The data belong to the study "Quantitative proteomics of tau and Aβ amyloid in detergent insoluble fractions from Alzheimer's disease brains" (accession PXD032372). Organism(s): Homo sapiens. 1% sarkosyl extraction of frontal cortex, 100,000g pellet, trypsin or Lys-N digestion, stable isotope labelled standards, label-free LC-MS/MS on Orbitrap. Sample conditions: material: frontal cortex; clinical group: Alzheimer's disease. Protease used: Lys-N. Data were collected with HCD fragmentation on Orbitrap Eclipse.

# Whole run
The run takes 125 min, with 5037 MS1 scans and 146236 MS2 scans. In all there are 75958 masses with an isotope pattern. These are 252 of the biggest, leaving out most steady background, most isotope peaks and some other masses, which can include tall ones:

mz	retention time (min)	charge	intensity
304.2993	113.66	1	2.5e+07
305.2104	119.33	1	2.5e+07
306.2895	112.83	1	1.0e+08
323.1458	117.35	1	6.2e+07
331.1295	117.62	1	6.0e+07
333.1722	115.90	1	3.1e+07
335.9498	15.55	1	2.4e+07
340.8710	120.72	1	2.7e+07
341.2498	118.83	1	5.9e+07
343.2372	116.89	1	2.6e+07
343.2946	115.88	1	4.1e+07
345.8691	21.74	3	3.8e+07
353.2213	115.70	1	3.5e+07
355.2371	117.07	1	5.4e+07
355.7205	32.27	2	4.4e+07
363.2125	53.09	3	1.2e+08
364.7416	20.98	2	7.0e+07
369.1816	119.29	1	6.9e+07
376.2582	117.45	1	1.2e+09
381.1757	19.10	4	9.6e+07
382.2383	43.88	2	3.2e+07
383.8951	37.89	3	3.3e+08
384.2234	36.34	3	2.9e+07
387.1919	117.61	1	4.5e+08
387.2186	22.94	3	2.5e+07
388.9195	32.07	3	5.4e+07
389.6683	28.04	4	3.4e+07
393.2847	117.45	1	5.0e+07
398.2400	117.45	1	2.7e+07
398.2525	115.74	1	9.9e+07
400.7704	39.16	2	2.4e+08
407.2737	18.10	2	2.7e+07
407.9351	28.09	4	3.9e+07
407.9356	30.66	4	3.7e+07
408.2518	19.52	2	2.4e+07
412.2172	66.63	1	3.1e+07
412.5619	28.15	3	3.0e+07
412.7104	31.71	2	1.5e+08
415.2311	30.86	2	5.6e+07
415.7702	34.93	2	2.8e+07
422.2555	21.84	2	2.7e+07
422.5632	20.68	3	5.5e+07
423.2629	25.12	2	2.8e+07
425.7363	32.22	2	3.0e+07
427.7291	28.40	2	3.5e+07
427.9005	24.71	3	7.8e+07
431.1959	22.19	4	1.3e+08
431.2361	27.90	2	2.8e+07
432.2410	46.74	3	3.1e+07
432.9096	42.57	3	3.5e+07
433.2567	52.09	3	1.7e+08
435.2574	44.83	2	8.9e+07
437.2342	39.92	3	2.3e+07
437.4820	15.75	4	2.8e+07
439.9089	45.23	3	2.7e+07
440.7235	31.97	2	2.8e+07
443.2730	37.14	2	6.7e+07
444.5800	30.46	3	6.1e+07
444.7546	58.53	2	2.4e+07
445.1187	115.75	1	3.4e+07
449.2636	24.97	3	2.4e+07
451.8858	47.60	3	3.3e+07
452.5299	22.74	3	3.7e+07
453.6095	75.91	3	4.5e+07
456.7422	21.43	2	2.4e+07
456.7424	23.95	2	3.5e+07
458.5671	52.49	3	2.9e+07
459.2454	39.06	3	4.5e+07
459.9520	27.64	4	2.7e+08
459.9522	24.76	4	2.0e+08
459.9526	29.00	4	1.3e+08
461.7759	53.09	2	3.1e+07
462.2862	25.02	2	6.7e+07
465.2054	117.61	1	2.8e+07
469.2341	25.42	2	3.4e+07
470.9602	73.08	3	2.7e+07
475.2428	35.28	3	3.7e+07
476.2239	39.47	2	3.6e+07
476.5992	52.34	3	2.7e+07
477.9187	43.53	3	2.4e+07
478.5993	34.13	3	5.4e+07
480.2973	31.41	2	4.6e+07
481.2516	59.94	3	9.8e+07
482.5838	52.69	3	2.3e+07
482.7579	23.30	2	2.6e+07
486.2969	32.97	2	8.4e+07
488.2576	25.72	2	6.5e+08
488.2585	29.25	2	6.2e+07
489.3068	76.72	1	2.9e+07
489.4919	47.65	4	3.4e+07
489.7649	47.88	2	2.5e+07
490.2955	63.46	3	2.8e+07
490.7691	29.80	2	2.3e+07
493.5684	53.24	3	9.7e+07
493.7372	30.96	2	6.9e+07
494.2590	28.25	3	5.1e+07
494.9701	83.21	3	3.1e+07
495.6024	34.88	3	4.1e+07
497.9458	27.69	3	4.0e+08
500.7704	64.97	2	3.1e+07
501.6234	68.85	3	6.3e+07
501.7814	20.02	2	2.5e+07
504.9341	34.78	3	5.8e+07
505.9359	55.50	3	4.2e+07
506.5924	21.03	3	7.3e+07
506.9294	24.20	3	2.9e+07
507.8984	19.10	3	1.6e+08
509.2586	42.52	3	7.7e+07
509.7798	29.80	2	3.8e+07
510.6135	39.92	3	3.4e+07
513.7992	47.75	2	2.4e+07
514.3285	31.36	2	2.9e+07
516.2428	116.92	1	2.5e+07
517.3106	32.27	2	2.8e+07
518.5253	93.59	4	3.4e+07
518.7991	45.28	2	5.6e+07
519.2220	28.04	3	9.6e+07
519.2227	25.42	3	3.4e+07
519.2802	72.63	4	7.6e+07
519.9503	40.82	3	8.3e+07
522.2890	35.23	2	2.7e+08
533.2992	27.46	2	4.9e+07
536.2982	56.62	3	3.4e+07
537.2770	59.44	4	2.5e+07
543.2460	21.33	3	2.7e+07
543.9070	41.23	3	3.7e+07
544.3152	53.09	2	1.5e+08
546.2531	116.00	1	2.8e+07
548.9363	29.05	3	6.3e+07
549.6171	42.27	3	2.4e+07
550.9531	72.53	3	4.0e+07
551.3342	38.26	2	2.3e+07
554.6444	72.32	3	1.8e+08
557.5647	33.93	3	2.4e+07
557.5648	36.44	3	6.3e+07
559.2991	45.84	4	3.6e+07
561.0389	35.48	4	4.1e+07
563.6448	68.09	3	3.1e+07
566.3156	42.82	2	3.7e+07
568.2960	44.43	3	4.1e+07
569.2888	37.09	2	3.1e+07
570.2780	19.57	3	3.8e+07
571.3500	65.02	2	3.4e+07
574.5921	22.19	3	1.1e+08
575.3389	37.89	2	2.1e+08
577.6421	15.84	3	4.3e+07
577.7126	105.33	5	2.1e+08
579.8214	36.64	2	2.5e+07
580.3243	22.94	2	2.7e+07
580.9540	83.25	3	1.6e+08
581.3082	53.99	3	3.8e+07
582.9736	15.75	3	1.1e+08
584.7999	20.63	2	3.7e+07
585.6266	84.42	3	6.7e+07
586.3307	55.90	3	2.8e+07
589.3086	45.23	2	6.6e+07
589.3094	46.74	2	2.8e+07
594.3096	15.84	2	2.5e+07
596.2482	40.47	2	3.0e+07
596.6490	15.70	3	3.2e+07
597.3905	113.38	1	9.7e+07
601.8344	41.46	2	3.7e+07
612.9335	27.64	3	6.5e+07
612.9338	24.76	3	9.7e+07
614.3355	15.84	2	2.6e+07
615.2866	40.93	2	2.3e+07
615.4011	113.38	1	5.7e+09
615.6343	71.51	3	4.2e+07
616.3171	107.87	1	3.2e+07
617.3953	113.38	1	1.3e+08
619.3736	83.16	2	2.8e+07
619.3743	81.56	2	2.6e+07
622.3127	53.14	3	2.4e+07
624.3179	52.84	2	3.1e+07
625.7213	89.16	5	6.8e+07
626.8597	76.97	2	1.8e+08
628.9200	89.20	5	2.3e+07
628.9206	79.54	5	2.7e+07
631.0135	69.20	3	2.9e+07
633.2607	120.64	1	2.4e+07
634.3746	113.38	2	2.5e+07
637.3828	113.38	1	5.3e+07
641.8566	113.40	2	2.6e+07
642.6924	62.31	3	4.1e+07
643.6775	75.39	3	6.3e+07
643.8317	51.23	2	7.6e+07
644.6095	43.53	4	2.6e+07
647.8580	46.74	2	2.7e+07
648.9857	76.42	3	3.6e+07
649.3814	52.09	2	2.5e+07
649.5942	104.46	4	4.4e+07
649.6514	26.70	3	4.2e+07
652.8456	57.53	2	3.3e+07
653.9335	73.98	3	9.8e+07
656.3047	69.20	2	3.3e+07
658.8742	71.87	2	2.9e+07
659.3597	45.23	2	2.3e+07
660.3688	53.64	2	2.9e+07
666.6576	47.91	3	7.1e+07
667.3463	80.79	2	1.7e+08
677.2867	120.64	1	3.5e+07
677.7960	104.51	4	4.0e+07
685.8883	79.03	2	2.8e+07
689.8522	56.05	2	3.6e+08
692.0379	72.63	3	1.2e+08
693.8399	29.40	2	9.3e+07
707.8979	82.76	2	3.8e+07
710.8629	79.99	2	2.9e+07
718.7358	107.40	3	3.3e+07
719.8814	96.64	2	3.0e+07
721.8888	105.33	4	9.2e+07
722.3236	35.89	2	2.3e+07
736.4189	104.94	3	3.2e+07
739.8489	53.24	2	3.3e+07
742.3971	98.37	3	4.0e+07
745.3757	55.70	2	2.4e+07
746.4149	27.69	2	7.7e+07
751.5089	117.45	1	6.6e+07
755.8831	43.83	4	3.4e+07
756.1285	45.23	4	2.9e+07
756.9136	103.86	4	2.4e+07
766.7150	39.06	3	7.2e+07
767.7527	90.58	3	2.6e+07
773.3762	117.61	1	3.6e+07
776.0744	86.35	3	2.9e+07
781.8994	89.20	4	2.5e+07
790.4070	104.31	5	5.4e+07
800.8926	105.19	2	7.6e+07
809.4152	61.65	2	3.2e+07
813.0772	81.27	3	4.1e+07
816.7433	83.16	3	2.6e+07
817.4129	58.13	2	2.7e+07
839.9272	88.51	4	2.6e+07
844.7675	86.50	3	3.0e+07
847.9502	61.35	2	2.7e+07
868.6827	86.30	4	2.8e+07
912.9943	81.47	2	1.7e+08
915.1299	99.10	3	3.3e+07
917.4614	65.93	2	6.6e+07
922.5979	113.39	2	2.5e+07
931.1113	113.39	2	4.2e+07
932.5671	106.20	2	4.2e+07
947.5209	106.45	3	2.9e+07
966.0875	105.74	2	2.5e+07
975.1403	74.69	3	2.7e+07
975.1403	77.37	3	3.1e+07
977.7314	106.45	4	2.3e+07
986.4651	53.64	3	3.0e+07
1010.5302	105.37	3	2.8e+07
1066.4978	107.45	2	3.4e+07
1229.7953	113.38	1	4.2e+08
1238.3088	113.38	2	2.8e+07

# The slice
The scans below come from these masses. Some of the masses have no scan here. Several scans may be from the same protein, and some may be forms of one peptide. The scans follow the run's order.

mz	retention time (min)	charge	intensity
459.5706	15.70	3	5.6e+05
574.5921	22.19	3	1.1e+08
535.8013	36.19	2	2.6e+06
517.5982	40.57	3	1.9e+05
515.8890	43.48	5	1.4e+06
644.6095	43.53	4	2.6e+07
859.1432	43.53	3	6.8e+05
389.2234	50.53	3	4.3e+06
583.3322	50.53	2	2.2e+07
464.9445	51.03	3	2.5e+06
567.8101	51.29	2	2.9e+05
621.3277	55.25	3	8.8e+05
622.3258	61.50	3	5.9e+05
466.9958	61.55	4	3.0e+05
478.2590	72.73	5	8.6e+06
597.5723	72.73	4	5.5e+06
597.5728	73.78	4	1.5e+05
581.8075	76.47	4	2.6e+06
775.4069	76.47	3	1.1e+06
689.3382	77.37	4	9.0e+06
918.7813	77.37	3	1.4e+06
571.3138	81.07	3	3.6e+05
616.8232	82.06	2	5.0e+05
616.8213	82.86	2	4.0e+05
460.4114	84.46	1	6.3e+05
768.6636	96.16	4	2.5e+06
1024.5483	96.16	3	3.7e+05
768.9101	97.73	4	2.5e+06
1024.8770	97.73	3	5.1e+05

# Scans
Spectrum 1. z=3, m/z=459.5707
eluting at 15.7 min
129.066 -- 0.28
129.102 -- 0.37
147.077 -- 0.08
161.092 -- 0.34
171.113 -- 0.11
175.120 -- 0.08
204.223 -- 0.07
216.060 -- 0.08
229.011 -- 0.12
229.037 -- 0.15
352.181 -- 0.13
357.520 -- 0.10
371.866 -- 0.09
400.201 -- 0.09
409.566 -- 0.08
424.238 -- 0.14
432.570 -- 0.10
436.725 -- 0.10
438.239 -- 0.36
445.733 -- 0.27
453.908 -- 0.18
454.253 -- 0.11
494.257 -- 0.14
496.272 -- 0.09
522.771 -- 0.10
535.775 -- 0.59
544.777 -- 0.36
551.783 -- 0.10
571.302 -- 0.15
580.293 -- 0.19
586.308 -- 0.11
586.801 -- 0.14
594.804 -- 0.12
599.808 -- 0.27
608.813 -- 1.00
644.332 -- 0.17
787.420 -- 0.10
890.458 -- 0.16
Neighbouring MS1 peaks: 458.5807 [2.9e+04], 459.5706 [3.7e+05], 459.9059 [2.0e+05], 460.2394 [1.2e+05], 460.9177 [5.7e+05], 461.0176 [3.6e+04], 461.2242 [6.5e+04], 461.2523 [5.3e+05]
Best hit: KKSHHANSPTAGAA
Confidence: 0.99
From: Microtubule-associated protein RP/EB family member 2 (MAPRE2, Q15555)
Fragment annotation: 161.09 is y2 +AA | 129.10 is b2 2+ +KK | 890.46 is b8 | 445.73 is b8 2+ | 494.26 is b9 2+ +P | 544.78 is b10 2+ +T | 608.81 is b12 2+ +AG | 644.33 is b13 2+ +A | 436.73 is b8-H2O 2+ | 535.78 is b10-H2O 2+ | 571.30 is b11-H2O 2+ | 599.81 is b12-H2O 2+ | 129.07 is internal AG

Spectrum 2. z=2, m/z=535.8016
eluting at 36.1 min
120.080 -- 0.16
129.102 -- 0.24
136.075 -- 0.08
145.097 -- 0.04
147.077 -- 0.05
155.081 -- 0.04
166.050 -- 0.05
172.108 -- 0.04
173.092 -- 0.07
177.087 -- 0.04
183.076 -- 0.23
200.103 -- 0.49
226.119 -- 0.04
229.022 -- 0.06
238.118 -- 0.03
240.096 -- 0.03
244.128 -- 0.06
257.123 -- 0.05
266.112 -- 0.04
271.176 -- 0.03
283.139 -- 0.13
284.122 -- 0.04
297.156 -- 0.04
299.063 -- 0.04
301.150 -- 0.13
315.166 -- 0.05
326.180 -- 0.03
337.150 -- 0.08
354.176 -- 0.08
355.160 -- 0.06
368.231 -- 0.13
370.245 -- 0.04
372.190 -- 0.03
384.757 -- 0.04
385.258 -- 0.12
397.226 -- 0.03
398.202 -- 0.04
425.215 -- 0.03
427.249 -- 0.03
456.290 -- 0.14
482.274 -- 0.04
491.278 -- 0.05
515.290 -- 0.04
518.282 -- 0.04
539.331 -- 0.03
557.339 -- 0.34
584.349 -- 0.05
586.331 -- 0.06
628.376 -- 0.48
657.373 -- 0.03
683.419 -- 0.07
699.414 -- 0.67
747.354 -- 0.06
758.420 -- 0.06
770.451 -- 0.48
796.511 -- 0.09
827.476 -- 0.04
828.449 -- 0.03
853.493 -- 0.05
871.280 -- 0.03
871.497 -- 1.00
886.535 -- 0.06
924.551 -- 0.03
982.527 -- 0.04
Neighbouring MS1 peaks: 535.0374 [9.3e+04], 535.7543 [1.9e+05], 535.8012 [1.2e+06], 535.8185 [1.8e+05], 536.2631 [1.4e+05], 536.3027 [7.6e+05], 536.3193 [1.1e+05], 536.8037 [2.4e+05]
Best hit: AQTAAATAPRI
Confidence: 0.99
From: Succinate dehydrogenase [ubiquinone] iron-sulfur subunit, mitochondrial (SDHB, P21912)
Fragment annotation: 385.26 is y3 +PRI | 456.29 is y4 +A | 557.34 is y5 +T | 628.38 is y6 +A | 699.41 is y7 +A | 770.45 is y8 +A | 871.50 is y9 +T | 200.10 is b2 +AQ | 301.15 is b3 +T | 372.19 is b4 +A | 271.18 is y2-NH3 | 368.23 is y3-NH3 | 539.33 is y5-H2O | 853.49 is y9-H2O | 427.25 is y9-H2O 2+ | 982.53 is y10-NH3 | 491.28 is y10-H2O 2+ | 183.08 is b2-NH3 | 283.14 is b3-H2O | 284.12 is b3-NH3 | 354.18 is b4-H2O | 355.16 is b4-NH3 | 425.22 is b5-H2O | 172.11 is a2 | 145.10 is internal TA-CO | 155.08 is internal TA-H2O | 173.09 is internal TA | 226.12 is internal TAA-H2O | 244.13 is internal TAA | 315.17 is internal TAAA

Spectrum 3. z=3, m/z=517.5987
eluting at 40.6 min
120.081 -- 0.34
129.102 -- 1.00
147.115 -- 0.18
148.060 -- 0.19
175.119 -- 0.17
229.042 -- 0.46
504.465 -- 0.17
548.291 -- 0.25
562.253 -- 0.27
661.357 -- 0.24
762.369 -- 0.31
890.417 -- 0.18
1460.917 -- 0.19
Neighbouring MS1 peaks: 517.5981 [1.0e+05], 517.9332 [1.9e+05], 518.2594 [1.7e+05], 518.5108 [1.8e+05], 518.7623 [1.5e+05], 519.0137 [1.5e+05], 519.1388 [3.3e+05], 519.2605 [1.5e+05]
Best hit: KQQYLQSIEERE
Confidence: 0.90
From: Succinate dehydrogenase [ubiquinone] iron-sulfur subunit, mitochondrial (SDHB, P21912)
Fragment annotation: 148.06 is y1 +E | 562.25 is y4 +EER | 762.37 is y6 +SI | 890.42 is y7 +Q | 548.29 is b4 | 661.36 is b5 +L | 120.08 is b2-H2O 2+

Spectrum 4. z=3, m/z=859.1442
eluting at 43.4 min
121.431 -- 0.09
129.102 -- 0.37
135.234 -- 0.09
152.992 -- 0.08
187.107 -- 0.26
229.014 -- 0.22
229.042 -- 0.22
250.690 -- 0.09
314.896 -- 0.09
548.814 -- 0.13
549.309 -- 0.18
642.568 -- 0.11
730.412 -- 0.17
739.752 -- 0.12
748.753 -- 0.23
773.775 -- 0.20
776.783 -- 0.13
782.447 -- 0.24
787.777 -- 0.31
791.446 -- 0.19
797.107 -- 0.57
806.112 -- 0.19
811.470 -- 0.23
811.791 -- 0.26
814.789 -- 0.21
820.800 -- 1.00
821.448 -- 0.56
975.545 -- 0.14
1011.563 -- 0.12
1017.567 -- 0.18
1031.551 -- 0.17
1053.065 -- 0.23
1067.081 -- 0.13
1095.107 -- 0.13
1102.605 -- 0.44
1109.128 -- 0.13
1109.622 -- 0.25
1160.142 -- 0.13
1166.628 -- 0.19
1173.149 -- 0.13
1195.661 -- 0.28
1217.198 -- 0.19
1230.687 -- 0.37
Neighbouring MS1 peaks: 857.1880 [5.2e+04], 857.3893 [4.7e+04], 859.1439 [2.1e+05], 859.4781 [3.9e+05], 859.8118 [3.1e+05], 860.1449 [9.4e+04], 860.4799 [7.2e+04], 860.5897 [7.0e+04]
Best hit: KQVSGPERTIPITREEKPAVTAAP
Confidence: 0.90
From: Alpha-crystallin B chain (CRYAB, P02511)
Fragment annotation: 187.11 is y2 +AP | 1067.08 is y20 2+ | 1160.14 is y22 2+ +VS | 548.81 is b10 2+ | 782.45 is b14 2+ | 975.55 is b17 2+ +EEK | 1109.13 is b20 2+ +PAV | 1230.69 is b23 2+ +TAA | 1109.62 is b20 2+ M+1

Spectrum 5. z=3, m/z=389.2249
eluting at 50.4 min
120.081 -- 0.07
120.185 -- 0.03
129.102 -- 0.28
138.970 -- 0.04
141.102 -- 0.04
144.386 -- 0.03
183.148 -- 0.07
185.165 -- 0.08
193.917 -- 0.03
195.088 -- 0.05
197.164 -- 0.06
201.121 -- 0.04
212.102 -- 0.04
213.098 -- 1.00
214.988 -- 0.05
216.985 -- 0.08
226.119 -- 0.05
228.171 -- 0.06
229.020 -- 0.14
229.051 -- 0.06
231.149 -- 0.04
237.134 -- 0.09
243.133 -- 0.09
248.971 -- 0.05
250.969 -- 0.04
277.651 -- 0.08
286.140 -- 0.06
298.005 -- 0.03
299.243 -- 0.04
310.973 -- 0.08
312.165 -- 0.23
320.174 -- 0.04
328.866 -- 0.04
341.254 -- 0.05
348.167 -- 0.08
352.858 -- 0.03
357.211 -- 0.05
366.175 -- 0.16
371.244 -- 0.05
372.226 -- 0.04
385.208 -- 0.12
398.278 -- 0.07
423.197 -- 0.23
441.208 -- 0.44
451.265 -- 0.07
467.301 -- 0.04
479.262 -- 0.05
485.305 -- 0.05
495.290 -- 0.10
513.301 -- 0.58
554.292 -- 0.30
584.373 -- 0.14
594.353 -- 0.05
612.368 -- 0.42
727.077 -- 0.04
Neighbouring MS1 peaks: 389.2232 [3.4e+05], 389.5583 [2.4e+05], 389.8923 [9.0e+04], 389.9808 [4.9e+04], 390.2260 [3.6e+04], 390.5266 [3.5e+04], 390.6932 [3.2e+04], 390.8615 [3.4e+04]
Best hit: KVLGDVIEVHG
Confidence: 0.99
From: Alpha-crystallin B chain (CRYAB, P02511)
Fragment annotation: 213.10 is y2 +HG | 312.17 is y3 +V | 441.21 is y4 +E | 554.29 is y5 +I | 277.65 is y5 2+ | 228.17 is b2 +KV | 341.25 is b3 +L | 398.28 is b4 +G | 513.30 is b5 +D | 612.37 is b6 +V | 195.09 is y2-H2O | 423.20 is y4-H2O | 212.10 is y4-H2O 2+ | 495.29 is b5-H2O | 594.35 is b6-H2O | 485.31 is a5 | 584.37 is a6 | 237.13 is internal VH | 243.13 is internal IE | 286.14 is internal LGD | 348.17 is internal EVH-H2O | 366.18 is internal EVH | 385.21 is internal VLGD | 479.26 is internal IEVH

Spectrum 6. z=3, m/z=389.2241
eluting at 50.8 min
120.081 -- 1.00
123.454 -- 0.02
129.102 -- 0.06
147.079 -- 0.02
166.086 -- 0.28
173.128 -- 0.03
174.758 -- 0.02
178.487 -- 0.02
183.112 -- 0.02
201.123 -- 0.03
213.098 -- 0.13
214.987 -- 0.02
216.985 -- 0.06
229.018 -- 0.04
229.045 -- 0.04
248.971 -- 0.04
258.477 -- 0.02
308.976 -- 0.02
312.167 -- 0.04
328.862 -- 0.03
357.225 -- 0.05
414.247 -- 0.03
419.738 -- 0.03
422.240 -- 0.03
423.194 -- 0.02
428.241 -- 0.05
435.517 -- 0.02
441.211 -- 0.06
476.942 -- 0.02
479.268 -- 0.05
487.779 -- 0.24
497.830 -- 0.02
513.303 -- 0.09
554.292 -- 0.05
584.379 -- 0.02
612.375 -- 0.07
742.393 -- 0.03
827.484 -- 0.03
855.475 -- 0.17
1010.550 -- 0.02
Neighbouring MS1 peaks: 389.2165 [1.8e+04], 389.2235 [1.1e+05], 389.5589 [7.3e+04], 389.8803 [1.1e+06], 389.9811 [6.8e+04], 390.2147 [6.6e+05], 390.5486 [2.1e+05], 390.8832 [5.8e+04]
Same precursor as scan 5 and at about the same time. Shared peaks include that scan's b5, b6, y2, y3, y4 and y5.
Best hit: KVLGDVIEVHG
Confidence: 0.90
From: Alpha-crystallin B chain (CRYAB, P02511)
Fragment annotation: 213.10 is y2 +HG | 312.17 is y3 +V | 441.21 is y4 +E | 554.29 is y5 +I | 513.30 is b5 | 612.38 is b6 +V | 423.19 is y4-H2O | 584.38 is a6

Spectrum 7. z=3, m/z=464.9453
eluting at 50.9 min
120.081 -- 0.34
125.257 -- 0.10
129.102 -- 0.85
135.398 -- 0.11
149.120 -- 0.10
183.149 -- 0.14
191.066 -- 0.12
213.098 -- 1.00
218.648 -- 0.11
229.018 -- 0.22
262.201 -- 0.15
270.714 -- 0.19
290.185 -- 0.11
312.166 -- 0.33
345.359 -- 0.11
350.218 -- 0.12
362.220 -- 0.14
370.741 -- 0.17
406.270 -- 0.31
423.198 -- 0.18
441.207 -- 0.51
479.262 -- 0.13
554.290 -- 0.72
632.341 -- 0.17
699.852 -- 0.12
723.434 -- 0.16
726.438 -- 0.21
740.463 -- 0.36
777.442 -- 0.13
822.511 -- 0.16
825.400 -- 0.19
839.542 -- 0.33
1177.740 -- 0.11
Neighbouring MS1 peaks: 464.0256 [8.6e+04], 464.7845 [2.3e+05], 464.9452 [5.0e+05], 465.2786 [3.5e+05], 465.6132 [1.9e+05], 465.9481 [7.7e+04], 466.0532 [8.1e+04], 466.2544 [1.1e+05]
Compared with scan 5, the neutral mass is about 227.16 Da heavier. The peaks in common include scan 5's y2, y3, y4 and y5. Shifted by that mass: that scan's b5 to 740.46 (b7 here), b6 to 839.54 (b8 here).
Best hit: KVKVLGDVIEVHG
Confidence: 0.99
From: Alpha-crystallin B chain (CRYAB, P02511)
Fragment annotation: 213.10 is y2 +HG | 312.17 is y3 +V | 441.21 is y4 +E | 554.29 is y5 +I | 825.40 is y8 +GDV | 740.46 is b7 | 370.74 is b7 2+ | 839.54 is b8 +V | 423.20 is y4-H2O | 723.43 is b7-NH3 | 362.22 is b7-NH3 2+ | 822.51 is b8-NH3 | 479.26 is internal IEVH

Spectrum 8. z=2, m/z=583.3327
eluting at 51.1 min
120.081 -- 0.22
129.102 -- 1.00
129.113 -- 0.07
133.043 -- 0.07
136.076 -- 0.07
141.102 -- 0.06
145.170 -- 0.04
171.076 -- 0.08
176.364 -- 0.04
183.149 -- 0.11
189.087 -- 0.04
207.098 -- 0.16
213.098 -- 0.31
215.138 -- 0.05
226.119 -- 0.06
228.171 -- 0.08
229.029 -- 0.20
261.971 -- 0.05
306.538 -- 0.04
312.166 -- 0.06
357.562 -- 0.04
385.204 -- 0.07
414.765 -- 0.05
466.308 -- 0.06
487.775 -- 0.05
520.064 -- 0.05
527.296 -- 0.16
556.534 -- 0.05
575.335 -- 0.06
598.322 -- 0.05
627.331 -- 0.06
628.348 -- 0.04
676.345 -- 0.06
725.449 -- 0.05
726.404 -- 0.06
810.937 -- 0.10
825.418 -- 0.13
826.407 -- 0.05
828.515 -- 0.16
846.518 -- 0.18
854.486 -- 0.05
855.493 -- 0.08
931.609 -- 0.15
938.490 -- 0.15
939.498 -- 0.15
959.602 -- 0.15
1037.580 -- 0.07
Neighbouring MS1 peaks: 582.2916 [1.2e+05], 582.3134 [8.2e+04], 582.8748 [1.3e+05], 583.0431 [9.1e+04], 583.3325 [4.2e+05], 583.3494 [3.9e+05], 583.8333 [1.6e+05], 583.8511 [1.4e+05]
The same neutral mass as scan 5, in a different charge state. Shared peaks include scan 5's b2, y2 and y3.
Best hit: KVLGDVIEVHG
Confidence: 0.99
From: Alpha-crystallin B chain (CRYAB, P02511)
Fragment annotation: 213.10 is y2 +HG | 312.17 is y3 +V | 825.42 is y8 | 938.49 is y9 +L | 1037.58 is y10 +V | 228.17 is b2 +KV | 725.45 is b7 | 854.49 is b8 +E | 939.50 is y9 M+1

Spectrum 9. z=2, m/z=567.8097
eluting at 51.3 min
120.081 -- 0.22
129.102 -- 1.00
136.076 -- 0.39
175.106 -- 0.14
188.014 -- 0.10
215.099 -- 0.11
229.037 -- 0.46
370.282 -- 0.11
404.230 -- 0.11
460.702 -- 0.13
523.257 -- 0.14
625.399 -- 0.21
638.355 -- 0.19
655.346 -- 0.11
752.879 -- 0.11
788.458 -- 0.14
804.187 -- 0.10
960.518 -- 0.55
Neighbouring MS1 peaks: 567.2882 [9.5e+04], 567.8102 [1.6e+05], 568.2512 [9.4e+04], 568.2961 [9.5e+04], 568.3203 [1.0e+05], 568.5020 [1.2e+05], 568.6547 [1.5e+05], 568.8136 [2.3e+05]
Best hit: KVAVVAGYGDVG
Confidence: 0.90
From: Adenosylhomocysteinase (AHCY, P23526)
Fragment annotation: 175.11 is y2 +VG | 625.40 is b7 | 788.46 is b8 +Y | 960.52 is b10 +GD | 136.08 is immonium Y

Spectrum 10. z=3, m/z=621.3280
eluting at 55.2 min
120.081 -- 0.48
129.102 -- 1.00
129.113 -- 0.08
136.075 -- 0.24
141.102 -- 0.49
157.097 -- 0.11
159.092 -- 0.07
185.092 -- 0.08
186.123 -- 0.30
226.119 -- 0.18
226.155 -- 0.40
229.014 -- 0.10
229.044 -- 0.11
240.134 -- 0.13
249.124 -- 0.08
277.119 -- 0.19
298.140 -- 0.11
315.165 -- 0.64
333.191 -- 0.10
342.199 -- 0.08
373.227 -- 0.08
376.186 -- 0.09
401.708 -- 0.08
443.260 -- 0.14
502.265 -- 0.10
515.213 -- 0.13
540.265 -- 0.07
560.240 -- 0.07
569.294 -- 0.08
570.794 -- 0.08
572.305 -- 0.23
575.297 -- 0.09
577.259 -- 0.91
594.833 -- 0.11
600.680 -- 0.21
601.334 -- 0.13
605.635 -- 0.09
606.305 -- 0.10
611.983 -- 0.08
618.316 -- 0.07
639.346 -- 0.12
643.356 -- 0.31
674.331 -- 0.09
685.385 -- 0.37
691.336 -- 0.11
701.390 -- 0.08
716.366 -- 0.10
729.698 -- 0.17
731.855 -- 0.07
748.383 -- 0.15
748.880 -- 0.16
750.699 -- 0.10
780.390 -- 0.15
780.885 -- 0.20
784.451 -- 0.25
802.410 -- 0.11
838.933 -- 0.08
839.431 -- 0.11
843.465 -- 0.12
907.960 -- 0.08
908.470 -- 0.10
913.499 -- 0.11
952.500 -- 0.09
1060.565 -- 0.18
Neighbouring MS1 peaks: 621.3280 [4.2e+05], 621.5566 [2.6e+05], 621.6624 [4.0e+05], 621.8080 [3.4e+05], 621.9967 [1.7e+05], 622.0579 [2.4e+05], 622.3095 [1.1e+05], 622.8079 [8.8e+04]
Best hit: (cam)-KFEDPKFEVIEKPQA
Confidence: 0.70
Also possible: K(cam)FEDPKFEVIEKPQA, probability 0.20
The fragments leave the site open.
From: ATP synthase peripheral stalk subunit F6, mitochondrial (ATP5PF, P18859)
Fragment annotation, assuming the first: 315.17 is y3 +PQA | 443.26 is y4 +K | 572.31 is y5 +E | 685.39 is y6 +I | 784.45 is y7 +V | 913.50 is y8 +E | 1060.57 is y9 +F | 594.83 is y10 2+ +K | 643.36 is y11 2+ +P | 838.93 is y14 2+ +FED | 186.12 is b1 +(cam)-K | 333.19 is b2 +F | 577.26 is b4 +ED | 802.41 is b6 +PK | 401.71 is b6 2+ | 298.14 is y3-NH3 | 560.24 is b4-NH3 | 226.12 is internal PQ | 226.16 is internal PK | 249.12 is internal FE-CO | 277.12 is internal FE | 342.20 is internal EVI | 376.19 is internal FEV | 502.27 is internal PKFE | 601.33 is internal PKFEV | 120.08 is immonium F | 839.43 is y14 2+ M+1

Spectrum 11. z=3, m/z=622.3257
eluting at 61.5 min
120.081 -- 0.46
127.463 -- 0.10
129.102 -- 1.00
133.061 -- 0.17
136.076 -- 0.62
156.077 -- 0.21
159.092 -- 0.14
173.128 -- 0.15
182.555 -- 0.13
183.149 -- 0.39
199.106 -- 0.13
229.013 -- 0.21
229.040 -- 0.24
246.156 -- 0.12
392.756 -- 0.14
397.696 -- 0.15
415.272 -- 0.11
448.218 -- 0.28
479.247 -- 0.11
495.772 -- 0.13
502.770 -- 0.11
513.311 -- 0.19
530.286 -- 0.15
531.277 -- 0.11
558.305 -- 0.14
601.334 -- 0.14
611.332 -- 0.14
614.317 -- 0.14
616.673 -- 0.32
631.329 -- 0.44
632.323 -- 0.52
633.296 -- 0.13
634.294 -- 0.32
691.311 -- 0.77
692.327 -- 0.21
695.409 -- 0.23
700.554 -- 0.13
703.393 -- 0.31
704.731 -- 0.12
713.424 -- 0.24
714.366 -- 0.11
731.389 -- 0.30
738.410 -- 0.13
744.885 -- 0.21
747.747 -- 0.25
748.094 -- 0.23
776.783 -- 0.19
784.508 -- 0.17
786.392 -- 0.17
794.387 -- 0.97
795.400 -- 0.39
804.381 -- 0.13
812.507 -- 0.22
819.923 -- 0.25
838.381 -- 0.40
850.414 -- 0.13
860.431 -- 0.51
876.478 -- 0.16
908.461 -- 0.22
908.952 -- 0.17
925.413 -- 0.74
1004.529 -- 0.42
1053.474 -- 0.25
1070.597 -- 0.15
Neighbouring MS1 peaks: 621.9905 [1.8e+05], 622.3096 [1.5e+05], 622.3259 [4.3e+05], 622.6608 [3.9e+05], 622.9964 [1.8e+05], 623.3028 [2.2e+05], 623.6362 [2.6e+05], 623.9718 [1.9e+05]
Best hit: KRLDVTVQSFGWSDRA
Confidence: 0.99
From: Protein FAM98B (FAM98B, Q52LJ0) (or a close relative)
Fragment annotation: 246.16 is y2 +RA | 448.22 is y4 +SD | 634.29 is y5 +W | 691.31 is y6 +G | 838.38 is y7 +F | 925.41 is y8 +S | 1053.47 is y9 +Q | 513.31 is b4 | 713.42 is b6 +VT | 812.51 is b7 +V | 860.43 is y15-NH3 2+ | 695.41 is b6-H2O | 120.08 is immonium F | 159.09 is immonium W

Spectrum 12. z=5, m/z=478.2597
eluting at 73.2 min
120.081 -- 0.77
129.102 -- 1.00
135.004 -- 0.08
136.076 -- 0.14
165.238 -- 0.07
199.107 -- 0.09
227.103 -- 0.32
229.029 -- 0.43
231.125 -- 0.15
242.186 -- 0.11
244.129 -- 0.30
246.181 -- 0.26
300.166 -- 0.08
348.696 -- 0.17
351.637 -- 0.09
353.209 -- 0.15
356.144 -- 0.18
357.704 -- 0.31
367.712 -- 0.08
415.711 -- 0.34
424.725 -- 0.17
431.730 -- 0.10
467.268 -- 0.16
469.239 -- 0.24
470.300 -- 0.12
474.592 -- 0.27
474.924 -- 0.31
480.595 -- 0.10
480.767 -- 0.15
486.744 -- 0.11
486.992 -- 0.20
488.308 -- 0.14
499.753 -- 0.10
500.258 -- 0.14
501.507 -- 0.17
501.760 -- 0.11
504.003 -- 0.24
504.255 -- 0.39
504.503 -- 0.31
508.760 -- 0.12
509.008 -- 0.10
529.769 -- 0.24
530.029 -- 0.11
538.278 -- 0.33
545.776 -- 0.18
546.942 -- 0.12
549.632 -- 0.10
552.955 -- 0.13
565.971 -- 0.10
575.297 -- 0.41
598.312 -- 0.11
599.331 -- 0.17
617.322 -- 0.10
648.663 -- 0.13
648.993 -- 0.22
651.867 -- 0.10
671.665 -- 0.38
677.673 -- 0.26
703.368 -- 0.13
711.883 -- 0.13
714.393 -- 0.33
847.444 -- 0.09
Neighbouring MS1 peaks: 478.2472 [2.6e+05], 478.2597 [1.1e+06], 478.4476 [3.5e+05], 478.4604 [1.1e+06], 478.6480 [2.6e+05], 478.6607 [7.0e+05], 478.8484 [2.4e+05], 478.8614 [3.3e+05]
Best hit: KDRFSVNLDVKHFSPEELKV
Confidence: 0.90
From: Alpha-crystallin B chain (CRYAB, P02511)
Fragment annotation: 246.18 is y2 +KV | 488.31 is y4 +EL | 357.70 is y6 2+ +PE | 244.13 is b2 +KD | 847.44 is b7 | 480.77 is b8 2+ +L | 538.28 is b9 2+ +D | 651.87 is b11 2+ +VK | 480.60 is b12 3+ +H | 470.30 is y4-H2O | 599.33 is y5-H2O | 348.70 is y6-H2O 2+ | 227.10 is b2-NH3 | 415.71 is b7-NH3 2+ | 529.77 is b9-NH3 2+ | 711.88 is b12-NH3 2+ | 356.14 is internal PEE | 500.26 is internal KHFS | 120.08 is immonium F

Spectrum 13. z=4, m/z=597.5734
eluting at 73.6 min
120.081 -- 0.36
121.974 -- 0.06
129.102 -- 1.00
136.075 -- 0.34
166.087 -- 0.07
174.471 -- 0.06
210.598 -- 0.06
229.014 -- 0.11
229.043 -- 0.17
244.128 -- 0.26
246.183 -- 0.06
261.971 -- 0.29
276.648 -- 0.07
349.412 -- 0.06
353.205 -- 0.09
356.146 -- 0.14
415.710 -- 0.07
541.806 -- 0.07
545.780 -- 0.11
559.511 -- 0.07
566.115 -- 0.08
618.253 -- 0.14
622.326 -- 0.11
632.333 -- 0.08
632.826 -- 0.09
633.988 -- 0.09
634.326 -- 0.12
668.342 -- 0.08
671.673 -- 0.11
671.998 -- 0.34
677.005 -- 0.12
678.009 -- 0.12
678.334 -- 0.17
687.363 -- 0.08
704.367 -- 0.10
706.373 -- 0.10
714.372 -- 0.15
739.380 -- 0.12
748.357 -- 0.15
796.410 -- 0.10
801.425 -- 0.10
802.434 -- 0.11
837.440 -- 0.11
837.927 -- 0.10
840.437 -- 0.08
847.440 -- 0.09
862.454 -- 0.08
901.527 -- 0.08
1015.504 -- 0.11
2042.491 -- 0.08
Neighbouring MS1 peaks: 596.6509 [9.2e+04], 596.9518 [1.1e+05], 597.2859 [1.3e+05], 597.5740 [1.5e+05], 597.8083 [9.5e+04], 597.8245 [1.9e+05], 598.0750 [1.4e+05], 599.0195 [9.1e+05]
Same neutral mass as scan 12, in a different charge state and at about the same time. The peaks in common include that scan's b2, b7 and y2.
Best hit: KDRFSVNLDVKHFSPEELKV
Confidence: 0.90
From: Alpha-crystallin B chain (CRYAB, P02511)
Fragment annotation: 246.18 is y2 +KV | 801.43 is y7 | 714.37 is y12 2+ | 244.13 is b2 +KD | 634.33 is b5 +RFS | 847.44 is b7 +VN | 837.44 is b14 2+ | 633.99 is b16 3+ +PE | 677.01 is b17 3+ +E | 415.71 is b7-NH3 2+ | 356.15 is internal PEE | 120.08 is immonium F

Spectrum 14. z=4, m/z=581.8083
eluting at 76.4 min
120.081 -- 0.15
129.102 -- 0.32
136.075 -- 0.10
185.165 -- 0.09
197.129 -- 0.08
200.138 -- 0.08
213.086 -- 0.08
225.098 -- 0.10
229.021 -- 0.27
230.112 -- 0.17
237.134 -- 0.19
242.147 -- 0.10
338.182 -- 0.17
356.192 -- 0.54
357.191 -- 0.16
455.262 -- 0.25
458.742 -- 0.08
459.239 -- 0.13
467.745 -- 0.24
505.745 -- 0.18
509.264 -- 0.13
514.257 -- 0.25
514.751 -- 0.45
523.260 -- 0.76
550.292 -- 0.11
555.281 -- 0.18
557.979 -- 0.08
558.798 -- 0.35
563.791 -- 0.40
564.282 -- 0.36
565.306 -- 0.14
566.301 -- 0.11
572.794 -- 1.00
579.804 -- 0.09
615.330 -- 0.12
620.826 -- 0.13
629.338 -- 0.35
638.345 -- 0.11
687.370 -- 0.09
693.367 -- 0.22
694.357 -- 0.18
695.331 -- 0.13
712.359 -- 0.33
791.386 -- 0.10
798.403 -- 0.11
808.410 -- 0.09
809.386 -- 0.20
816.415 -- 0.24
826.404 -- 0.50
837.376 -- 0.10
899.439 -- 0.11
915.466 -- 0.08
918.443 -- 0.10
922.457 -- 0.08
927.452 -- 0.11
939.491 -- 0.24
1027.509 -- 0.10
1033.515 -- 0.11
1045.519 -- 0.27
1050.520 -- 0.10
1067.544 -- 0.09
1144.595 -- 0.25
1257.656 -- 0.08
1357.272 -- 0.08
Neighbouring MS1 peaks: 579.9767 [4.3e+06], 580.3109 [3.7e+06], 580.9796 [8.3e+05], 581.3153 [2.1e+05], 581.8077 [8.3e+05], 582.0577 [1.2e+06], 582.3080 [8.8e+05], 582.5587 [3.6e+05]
Best hit: KSDKDLETQVIQLNEQVHSL
Confidence: 0.99
From: Microtubule-associated protein RP/EB family member 2 (MAPRE2, Q15555)
Fragment annotation: 356.19 is y3 +HSL | 455.26 is y4 +V | 712.36 is y6 +EQ | 826.40 is y7 +N | 939.49 is y8 +L | 1067.54 is y9 +Q | 687.37 is b6 | 816.42 is b7 +E | 459.24 is b8 2+ +T | 1045.52 is b9 +Q | 523.26 is b9 2+ | 1144.60 is b10 +V | 572.79 is b10 2+ | 1257.66 is b11 +I | 629.34 is b11 2+ | 693.37 is b12 2+ +Q | 338.18 is y3-H2O | 565.31 is y5-H2O | 566.30 is y5-NH3 | 694.36 is y6-H2O | 695.33 is y6-NH3 | 808.41 is y7-H2O | 809.39 is y7-NH3 | 922.46 is y8-NH3 | 1050.52 is y9-NH3 | 798.40 is b7-H2O | 899.44 is b8-H2O | 1027.51 is b9-H2O | 514.26 is b9-H2O 2+ | 514.75 is b9-NH3 2+ | 563.79 is b10-H2O 2+ | 564.28 is b10-NH3 2+ | 620.83 is b11-NH3 2+ | 225.10 is internal HS | 230.11 is internal TQ | 237.13 is internal VH

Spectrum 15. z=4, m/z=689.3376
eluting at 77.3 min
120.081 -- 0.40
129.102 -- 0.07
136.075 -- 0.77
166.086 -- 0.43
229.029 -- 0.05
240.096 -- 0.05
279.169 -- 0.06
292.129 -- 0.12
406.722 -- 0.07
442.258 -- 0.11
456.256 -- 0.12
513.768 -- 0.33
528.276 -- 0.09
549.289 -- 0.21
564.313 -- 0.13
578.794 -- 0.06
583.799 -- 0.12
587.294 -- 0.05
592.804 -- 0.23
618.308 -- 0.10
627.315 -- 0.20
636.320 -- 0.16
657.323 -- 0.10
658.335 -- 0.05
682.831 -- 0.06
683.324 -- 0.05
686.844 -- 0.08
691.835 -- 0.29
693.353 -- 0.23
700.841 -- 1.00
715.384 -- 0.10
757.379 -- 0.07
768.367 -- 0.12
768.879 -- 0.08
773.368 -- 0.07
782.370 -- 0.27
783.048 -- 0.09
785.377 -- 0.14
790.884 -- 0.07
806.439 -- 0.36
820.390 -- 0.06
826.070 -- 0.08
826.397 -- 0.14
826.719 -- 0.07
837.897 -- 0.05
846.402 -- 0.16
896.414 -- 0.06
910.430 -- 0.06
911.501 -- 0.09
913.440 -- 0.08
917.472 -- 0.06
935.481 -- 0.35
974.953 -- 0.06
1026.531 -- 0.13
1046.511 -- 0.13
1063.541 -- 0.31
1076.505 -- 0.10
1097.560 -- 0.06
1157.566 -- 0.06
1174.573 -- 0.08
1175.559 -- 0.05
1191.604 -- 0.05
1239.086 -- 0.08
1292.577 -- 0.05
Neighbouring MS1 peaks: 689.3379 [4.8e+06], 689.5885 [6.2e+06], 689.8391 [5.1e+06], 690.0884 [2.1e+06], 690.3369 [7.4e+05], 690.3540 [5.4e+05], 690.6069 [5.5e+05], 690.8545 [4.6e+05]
Best hit: KRQTSGGPVDASSEYQQELERELF
Confidence: 0.99
From: ATP synthase peripheral stalk subunit F6, mitochondrial (ATP5PF, P18859)
Fragment annotation: 166.09 is y1 +F | 279.17 is y2 +L | 564.31 is y4 +RE | 693.35 is y5 +E | 806.44 is y6 +L | 935.48 is y7 +E | 1063.54 is y8 +Q | 1191.60 is y9 +Q | 715.38 is b7 | 406.72 is b8 2+ +P | 911.50 is b9 +V | 456.26 is b9 2+ | 1026.53 is b10 +D | 513.77 is b10 2+ | 1097.56 is b11 +A | 549.29 is b11 2+ | 592.80 is b12 2+ +S | 636.32 is b13 2+ +S | 700.84 is b14 2+ +E | 782.37 is b15 2+ +Y | 846.40 is b16 2+ +Q | 910.43 is b17 2+ +Q | 974.95 is b18 2+ +E | 783.05 is b21 3+ +LER | 917.47 is y7-H2O | 1046.51 is y8-NH3 | 1174.57 is y9-NH3 | 587.29 is y9-H2O 2+ | 820.39 is y13-H2O 2+ | 583.80 is b12-H2O 2+ | 627.32 is b13-H2O 2+ | 691.84 is b14-H2O 2+ | 773.37 is b15-H2O 2+ | 292.13 is internal YQ | 528.28 is internal ELER | 120.08 is immonium F | 136.08 is immonium Y

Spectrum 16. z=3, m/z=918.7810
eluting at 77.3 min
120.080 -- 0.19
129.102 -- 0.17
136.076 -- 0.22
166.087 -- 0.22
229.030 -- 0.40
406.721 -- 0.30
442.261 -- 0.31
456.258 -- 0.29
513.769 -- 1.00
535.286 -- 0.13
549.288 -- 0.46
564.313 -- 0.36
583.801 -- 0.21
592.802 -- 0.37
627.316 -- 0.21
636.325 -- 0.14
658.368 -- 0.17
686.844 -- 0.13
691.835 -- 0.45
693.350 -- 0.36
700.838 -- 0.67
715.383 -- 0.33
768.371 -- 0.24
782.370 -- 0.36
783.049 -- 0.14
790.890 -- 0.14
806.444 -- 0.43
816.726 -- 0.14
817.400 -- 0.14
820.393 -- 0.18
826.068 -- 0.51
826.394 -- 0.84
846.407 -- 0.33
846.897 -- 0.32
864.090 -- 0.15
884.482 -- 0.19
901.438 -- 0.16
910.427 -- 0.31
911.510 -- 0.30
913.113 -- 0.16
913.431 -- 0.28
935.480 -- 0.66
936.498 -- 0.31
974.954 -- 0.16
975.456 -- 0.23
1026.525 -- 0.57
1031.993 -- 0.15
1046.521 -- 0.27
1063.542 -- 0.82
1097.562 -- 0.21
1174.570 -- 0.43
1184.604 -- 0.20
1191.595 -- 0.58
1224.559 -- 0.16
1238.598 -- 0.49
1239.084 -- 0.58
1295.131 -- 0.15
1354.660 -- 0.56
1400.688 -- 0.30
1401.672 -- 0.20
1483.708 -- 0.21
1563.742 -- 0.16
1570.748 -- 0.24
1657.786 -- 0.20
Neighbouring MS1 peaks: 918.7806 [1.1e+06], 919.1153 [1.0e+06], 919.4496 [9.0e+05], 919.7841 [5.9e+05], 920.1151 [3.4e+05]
The same neutral mass as scan 15, at another charge and at about the same time. The peaks in common include that scan's b18 2+, y1, y4, y5, y6, y7, y8 and y9.
Best hit: KRQTSGGPVDASSEYQQELERELF
Confidence: 0.99
From: ATP synthase peripheral stalk subunit F6, mitochondrial (ATP5PF, P18859)
Fragment annotation: 166.09 is y1 +F | 564.31 is y4 +REL | 693.35 is y5 +E | 806.44 is y6 +L | 935.48 is y7 +E | 1063.54 is y8 +Q | 1191.60 is y9 +Q | 1354.66 is y10 +Y | 1483.71 is y11 +E | 1570.75 is y12 +S | 1657.79 is y13 +S | 658.37 is b6 | 715.38 is b7 +G | 406.72 is b8 2+ +P | 911.51 is b9 +V | 456.26 is b9 2+ | 1026.53 is b10 +D | 513.77 is b10 2+ | 1097.56 is b11 +A | 549.29 is b11 2+ | 1184.60 is b12 +S | 592.80 is b12 2+ | 636.33 is b13 2+ +S | 1400.69 is b14 +E | 700.84 is b14 2+ | 1563.74 is b15 +Y | 782.37 is b15 2+ | 846.41 is b16 2+ +Q | 910.43 is b17 2+ +Q | 974.95 is b18 2+ +E | 1238.60 is b22 2+ | 1295.13 is b23 2+ +L | 1046.52 is y8-NH3 | 1174.57 is y9-NH3 | 820.39 is y13-H2O 2+ | 913.43 is y15-H2O 2+ | 583.80 is b12-H2O 2+ | 627.32 is b13-H2O 2+ | 691.84 is b14-H2O 2+ | 901.44 is b17-H2O 2+ | 913.11 is p-NH3 3+ | 120.08 is immonium F | 136.08 is immonium Y | 975.46 is b18 2+ M+1

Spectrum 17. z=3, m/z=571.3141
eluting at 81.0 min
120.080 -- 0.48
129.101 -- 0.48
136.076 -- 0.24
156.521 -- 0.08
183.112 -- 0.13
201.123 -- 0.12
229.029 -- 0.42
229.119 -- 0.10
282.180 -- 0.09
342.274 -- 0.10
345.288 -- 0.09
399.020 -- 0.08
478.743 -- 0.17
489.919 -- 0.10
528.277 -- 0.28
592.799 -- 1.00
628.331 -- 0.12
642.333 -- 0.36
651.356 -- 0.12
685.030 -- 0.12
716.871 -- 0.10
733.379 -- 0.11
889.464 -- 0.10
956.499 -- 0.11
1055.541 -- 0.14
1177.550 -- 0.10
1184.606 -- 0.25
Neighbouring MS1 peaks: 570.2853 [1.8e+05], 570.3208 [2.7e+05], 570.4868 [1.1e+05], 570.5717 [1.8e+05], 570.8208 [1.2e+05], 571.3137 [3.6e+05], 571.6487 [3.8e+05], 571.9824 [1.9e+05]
Best hit: KPKPGDGEFVEVISLP
Confidence: 0.90
From: ADP-sugar pyrophosphatase (NUDT5, Q9UKK9)
Fragment annotation: 478.74 is b9 2+ | 1055.54 is b10 +V | 528.28 is b10 2+ | 1184.61 is b11 +E | 592.80 is b11 2+ | 642.33 is b12 2+ +V | 733.38 is b14-H2O 2+ | 183.11 is internal IS-H2O | 201.12 is internal IS | 229.12 is internal VE | 120.08 is immonium F

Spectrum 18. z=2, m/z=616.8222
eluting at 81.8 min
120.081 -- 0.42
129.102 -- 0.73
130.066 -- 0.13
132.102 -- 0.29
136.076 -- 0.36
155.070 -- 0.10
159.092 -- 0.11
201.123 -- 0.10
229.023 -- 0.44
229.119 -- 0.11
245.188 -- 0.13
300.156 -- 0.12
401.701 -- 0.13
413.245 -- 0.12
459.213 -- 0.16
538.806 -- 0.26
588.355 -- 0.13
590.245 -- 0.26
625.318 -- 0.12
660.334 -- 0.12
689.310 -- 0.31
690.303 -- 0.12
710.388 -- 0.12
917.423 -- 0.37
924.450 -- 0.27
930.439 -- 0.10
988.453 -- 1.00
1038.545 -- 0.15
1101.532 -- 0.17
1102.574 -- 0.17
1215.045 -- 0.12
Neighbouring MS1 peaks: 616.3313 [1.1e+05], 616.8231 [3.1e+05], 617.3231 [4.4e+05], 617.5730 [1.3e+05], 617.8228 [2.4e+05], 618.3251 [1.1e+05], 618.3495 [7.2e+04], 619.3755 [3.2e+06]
Best hit: KC(cam)GPM(ox)VLDALI
Confidence: 0.99
From: Succinate dehydrogenase [ubiquinone] iron-sulfur subunit, mitochondrial (SDHB, P21912)
Fragment annotation: 132.10 is y1 +I | 245.19 is y2 +L | 590.25 is b5 | 689.31 is b6 +V | 401.70 is b7 2+ +L | 917.42 is b8 +D | 459.21 is b8 2+ | 988.45 is b9 +A | 1101.53 is b10 +L | 413.25 is y4-H2O | 201.12 is internal LD-CO | 229.12 is internal LD | 300.16 is internal LDA

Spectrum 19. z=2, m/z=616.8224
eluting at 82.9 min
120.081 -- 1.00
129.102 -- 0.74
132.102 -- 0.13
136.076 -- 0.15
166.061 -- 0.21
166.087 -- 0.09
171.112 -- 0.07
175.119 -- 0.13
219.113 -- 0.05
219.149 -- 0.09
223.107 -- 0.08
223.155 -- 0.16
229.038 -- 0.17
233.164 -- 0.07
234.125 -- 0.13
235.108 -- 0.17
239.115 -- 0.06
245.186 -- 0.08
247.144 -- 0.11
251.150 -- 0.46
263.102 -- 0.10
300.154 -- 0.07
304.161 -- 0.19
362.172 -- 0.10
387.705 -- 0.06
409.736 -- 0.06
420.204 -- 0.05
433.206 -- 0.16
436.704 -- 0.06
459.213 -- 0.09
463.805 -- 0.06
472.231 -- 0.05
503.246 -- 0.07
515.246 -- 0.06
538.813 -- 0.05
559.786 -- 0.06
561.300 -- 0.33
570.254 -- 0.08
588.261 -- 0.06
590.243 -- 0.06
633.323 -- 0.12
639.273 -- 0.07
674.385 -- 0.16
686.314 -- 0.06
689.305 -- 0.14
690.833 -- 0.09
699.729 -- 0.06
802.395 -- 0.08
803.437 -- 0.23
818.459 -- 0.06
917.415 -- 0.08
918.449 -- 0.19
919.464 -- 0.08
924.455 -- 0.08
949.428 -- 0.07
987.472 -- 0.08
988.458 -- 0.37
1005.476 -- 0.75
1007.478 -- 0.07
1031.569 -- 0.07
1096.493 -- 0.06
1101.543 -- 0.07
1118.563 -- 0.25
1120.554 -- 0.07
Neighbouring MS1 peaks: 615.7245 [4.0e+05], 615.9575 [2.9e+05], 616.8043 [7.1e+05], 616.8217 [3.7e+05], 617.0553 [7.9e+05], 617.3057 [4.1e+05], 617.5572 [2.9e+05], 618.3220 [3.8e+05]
Same precursor as scan 18. Recurring here: that scan's b5, b6, b8, b8 2+, b9, b10, y1 and y2.
Best hit: KC(cam)GPM(ox)VLDALI
Confidence: 0.90
From: Succinate dehydrogenase [ubiquinone] iron-sulfur subunit, mitochondrial (SDHB, P21912)
Fragment annotation: 132.10 is y1 +I | 245.19 is y2 +L | 590.24 is b5 | 689.31 is b6 +V | 802.40 is b7 +L | 917.42 is b8 +D | 459.21 is b8 2+ | 988.46 is b9 +A | 1101.54 is b10 +L | 924.46 is b9-CH4SO

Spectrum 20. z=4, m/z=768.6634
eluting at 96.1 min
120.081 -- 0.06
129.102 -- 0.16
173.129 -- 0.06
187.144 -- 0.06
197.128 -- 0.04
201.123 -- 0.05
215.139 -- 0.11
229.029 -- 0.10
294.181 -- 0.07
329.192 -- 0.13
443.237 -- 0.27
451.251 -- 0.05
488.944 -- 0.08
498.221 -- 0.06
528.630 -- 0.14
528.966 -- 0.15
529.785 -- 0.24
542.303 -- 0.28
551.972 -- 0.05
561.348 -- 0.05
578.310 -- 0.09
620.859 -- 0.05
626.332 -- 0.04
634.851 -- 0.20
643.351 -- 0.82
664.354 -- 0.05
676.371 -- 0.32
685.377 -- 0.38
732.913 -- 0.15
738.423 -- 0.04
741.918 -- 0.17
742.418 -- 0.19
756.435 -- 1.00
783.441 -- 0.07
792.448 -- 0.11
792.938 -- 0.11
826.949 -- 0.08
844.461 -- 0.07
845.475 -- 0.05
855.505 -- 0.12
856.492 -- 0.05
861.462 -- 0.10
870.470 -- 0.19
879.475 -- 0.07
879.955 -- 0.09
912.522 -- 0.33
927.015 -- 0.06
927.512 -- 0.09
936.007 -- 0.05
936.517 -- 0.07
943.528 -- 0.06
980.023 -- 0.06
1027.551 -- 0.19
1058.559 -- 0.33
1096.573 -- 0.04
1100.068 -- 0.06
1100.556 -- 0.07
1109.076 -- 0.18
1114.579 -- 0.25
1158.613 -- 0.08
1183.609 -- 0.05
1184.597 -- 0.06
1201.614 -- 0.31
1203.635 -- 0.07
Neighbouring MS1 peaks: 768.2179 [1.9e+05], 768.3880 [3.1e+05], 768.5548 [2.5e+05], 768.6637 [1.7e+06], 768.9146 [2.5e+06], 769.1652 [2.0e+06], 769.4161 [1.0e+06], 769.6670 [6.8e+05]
Best hit: KYRIPADVDPLTITSSLSSDGVLTVNGPR
Confidence: 0.99
From: Alpha-crystallin B chain (CRYAB, P02511)
Fragment annotation: 329.19 is y3 +GPR | 443.24 is y4 +N | 542.30 is y5 +V | 643.35 is y6 +T | 756.44 is y7 +L | 855.51 is y8 +V | 912.52 is y9 +G | 1027.55 is y10 +D | 1114.58 is y11 +S | 1201.61 is y12 +S | 561.35 is b4 | 844.46 is b7 +PAD | 943.53 is b8 +V | 1058.56 is b9 +D | 529.79 is b9 2+ | 578.31 is b10 2+ +P | 634.85 is b11 2+ +L | 685.38 is b12 2+ +T | 741.92 is b13 2+ +I | 792.45 is b14 2+ +T | 528.63 is b14 3+ | 879.48 is b16 2+ +SS | 936.01 is b17 2+ +L | 1109.08 is b21 2+ | 1158.61 is b22 2+ +V | 626.33 is y6-NH3 | 738.42 is y7-H2O | 1096.57 is y11-H2O | 1183.61 is y12-H2O | 1184.60 is y12-NH3 | 676.37 is b12-H2O 2+ | 732.91 is b13-H2O 2+ | 783.44 is b14-H2O 2+ | 826.95 is b15-H2O 2+ | 870.47 is b16-H2O 2+ | 927.02 is b17-H2O 2+ | 1100.07 is b21-H2O 2+ | 1100.56 is b21-NH3 2+ | 173.13 is internal SL-CO | 187.14 is internal LT-CO | 197.13 is internal LT-H2O | 201.12 is internal SL | 215.14 is internal LT | 498.22 is internal PADVD | 528.97 is b14 3+ M+1 | 742.42 is b13 2+ M+1 | 927.51 is b17-H2O 2+ M+1 | 936.52 is b17 2+ M+1

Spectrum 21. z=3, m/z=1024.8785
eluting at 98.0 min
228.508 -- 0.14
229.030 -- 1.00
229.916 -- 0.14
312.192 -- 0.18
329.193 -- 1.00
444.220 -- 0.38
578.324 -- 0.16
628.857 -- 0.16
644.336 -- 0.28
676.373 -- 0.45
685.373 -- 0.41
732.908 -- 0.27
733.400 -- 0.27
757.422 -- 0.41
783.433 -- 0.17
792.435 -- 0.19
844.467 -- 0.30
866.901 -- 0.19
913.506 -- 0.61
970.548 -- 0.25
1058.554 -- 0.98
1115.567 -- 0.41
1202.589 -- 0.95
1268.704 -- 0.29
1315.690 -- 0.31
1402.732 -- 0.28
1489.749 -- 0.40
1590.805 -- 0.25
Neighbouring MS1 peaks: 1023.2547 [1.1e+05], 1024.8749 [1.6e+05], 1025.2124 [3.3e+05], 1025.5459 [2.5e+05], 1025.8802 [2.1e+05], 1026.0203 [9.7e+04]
Against scan 20, this peptide measures about 0.99 Da heavier. Shared peaks include that scan's b7, b9, b12 2+, b14 2+ and y3. Moved by the same mass: scan 20's y4 to 444.22, y6 to 644.34, y7 to 757.42, y9 to 913.51, y11 to 1115.57.
Best hit: KYRIPADVDPLTITSSLSSDGVLTVN(deam)GPR
Confidence: 0.99
From: Alpha-crystallin B chain (CRYAB, P02511)
Fragment annotation: 329.19 is y3 +GPR | 444.22 is y4 +N(deam) | 644.34 is y6 +TV | 757.42 is y7 +L | 913.51 is y9 +GV | 1115.57 is y11 +SD | 1202.59 is y12 +S | 1315.69 is y13 +L | 1402.73 is y14 +S | 1489.75 is y15 +S | 1590.81 is y16 +T | 844.47 is b7 | 1058.55 is b9 +VD | 1268.70 is b11 +PL | 685.37 is b12 2+ +T | 792.44 is b14 2+ +IT | 676.37 is b12-H2O 2+ | 732.91 is b13-H2O 2+ | 733.40 is b13-NH3 2+ | 783.43 is b14-H2O 2+ | 312.19 is internal PLT

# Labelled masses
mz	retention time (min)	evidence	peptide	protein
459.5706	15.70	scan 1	KKSHHANSPTAGAA	MAPRE2
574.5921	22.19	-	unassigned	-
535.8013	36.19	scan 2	AQTAAATAPRI	SDHB
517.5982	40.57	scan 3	KQQYLQSIEERE	SDHB
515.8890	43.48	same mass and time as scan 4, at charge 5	KQVSGPERTIPITREEKPAVTAAP	CRYAB
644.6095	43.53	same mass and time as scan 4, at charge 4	KQVSGPERTIPITREEKPAVTAAP	CRYAB
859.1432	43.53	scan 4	KQVSGPERTIPITREEKPAVTAAP	CRYAB
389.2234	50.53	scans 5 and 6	KVLGDVIEVHG	CRYAB
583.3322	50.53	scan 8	KVLGDVIEVHG	CRYAB
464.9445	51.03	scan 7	KVKVLGDVIEVHG	CRYAB
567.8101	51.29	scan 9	KVAVVAGYGDVG	AHCY
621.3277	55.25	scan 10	(cam)-KFEDPKFEVIEKPQA (site uncertain)	ATP5PF
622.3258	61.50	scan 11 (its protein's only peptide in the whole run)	KRLDVTVQSFGWSDRA	FAM98B (or a close relative) (rests on one peptide)
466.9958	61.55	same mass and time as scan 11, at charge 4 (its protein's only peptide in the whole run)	KRLDVTVQSFGWSDRA	FAM98B (or a close relative) (rests on one peptide)
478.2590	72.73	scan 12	KDRFSVNLDVKHFSPEELKV	CRYAB
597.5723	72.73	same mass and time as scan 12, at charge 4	KDRFSVNLDVKHFSPEELKV	CRYAB
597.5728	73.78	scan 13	KDRFSVNLDVKHFSPEELKV	CRYAB
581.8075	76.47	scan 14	KSDKDLETQVIQLNEQVHSL	MAPRE2
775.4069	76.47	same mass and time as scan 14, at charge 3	KSDKDLETQVIQLNEQVHSL	MAPRE2
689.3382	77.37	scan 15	KRQTSGGPVDASSEYQQELERELF	ATP5PF
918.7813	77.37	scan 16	KRQTSGGPVDASSEYQQELERELF	ATP5PF
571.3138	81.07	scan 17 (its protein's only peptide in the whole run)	KPKPGDGEFVEVISLP	NUDT5 (rests on one peptide)
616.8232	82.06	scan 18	KC(cam)GPM(ox)VLDALI	SDHB
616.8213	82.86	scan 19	KC(cam)GPM(ox)VLDALI	SDHB
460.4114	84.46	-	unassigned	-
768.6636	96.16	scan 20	KYRIPADVDPLTITSSLSSDGVLTVNGPR	CRYAB
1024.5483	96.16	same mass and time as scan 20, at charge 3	KYRIPADVDPLTITSSLSSDGVLTVNGPR	CRYAB
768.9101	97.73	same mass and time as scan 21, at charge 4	KYRIPADVDPLTITSSLSSDGVLTVN(deam)GPR	CRYAB
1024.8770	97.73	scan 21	KYRIPADVDPLTITSSLSSDGVLTVN(deam)GPR	CRYAB

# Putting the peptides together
- Scans 1 and 14: 2 peptides of Microtubule-associated protein RP/EB family member 2 (MAPRE2, Q15555). These scans cover residues 193-206 and 235-254 of its 327 residues.
- Scans 2, 3, 18 and 19: 3 peptides of Succinate dehydrogenase [ubiquinone] iron-sulfur subunit, mitochondrial (SDHB, P21912). These scans cover residues 29-39, 67-77 and 167-178 of its 280 residues.
- Scans 4, 5, 6, 7, 8, 12, 13, 20 and 21: 5 peptides of Alpha-crystallin B chain (CRYAB, P02511). These scans cover residues 72-102 and 121-173 of its 175 residues.
- Scans 10, 15 and 16: 2 peptides of ATP synthase peripheral stalk subunit F6, mitochondrial (ATP5PF, P18859). These scans cover residues 53-76 and 94-108 of its 108 residues.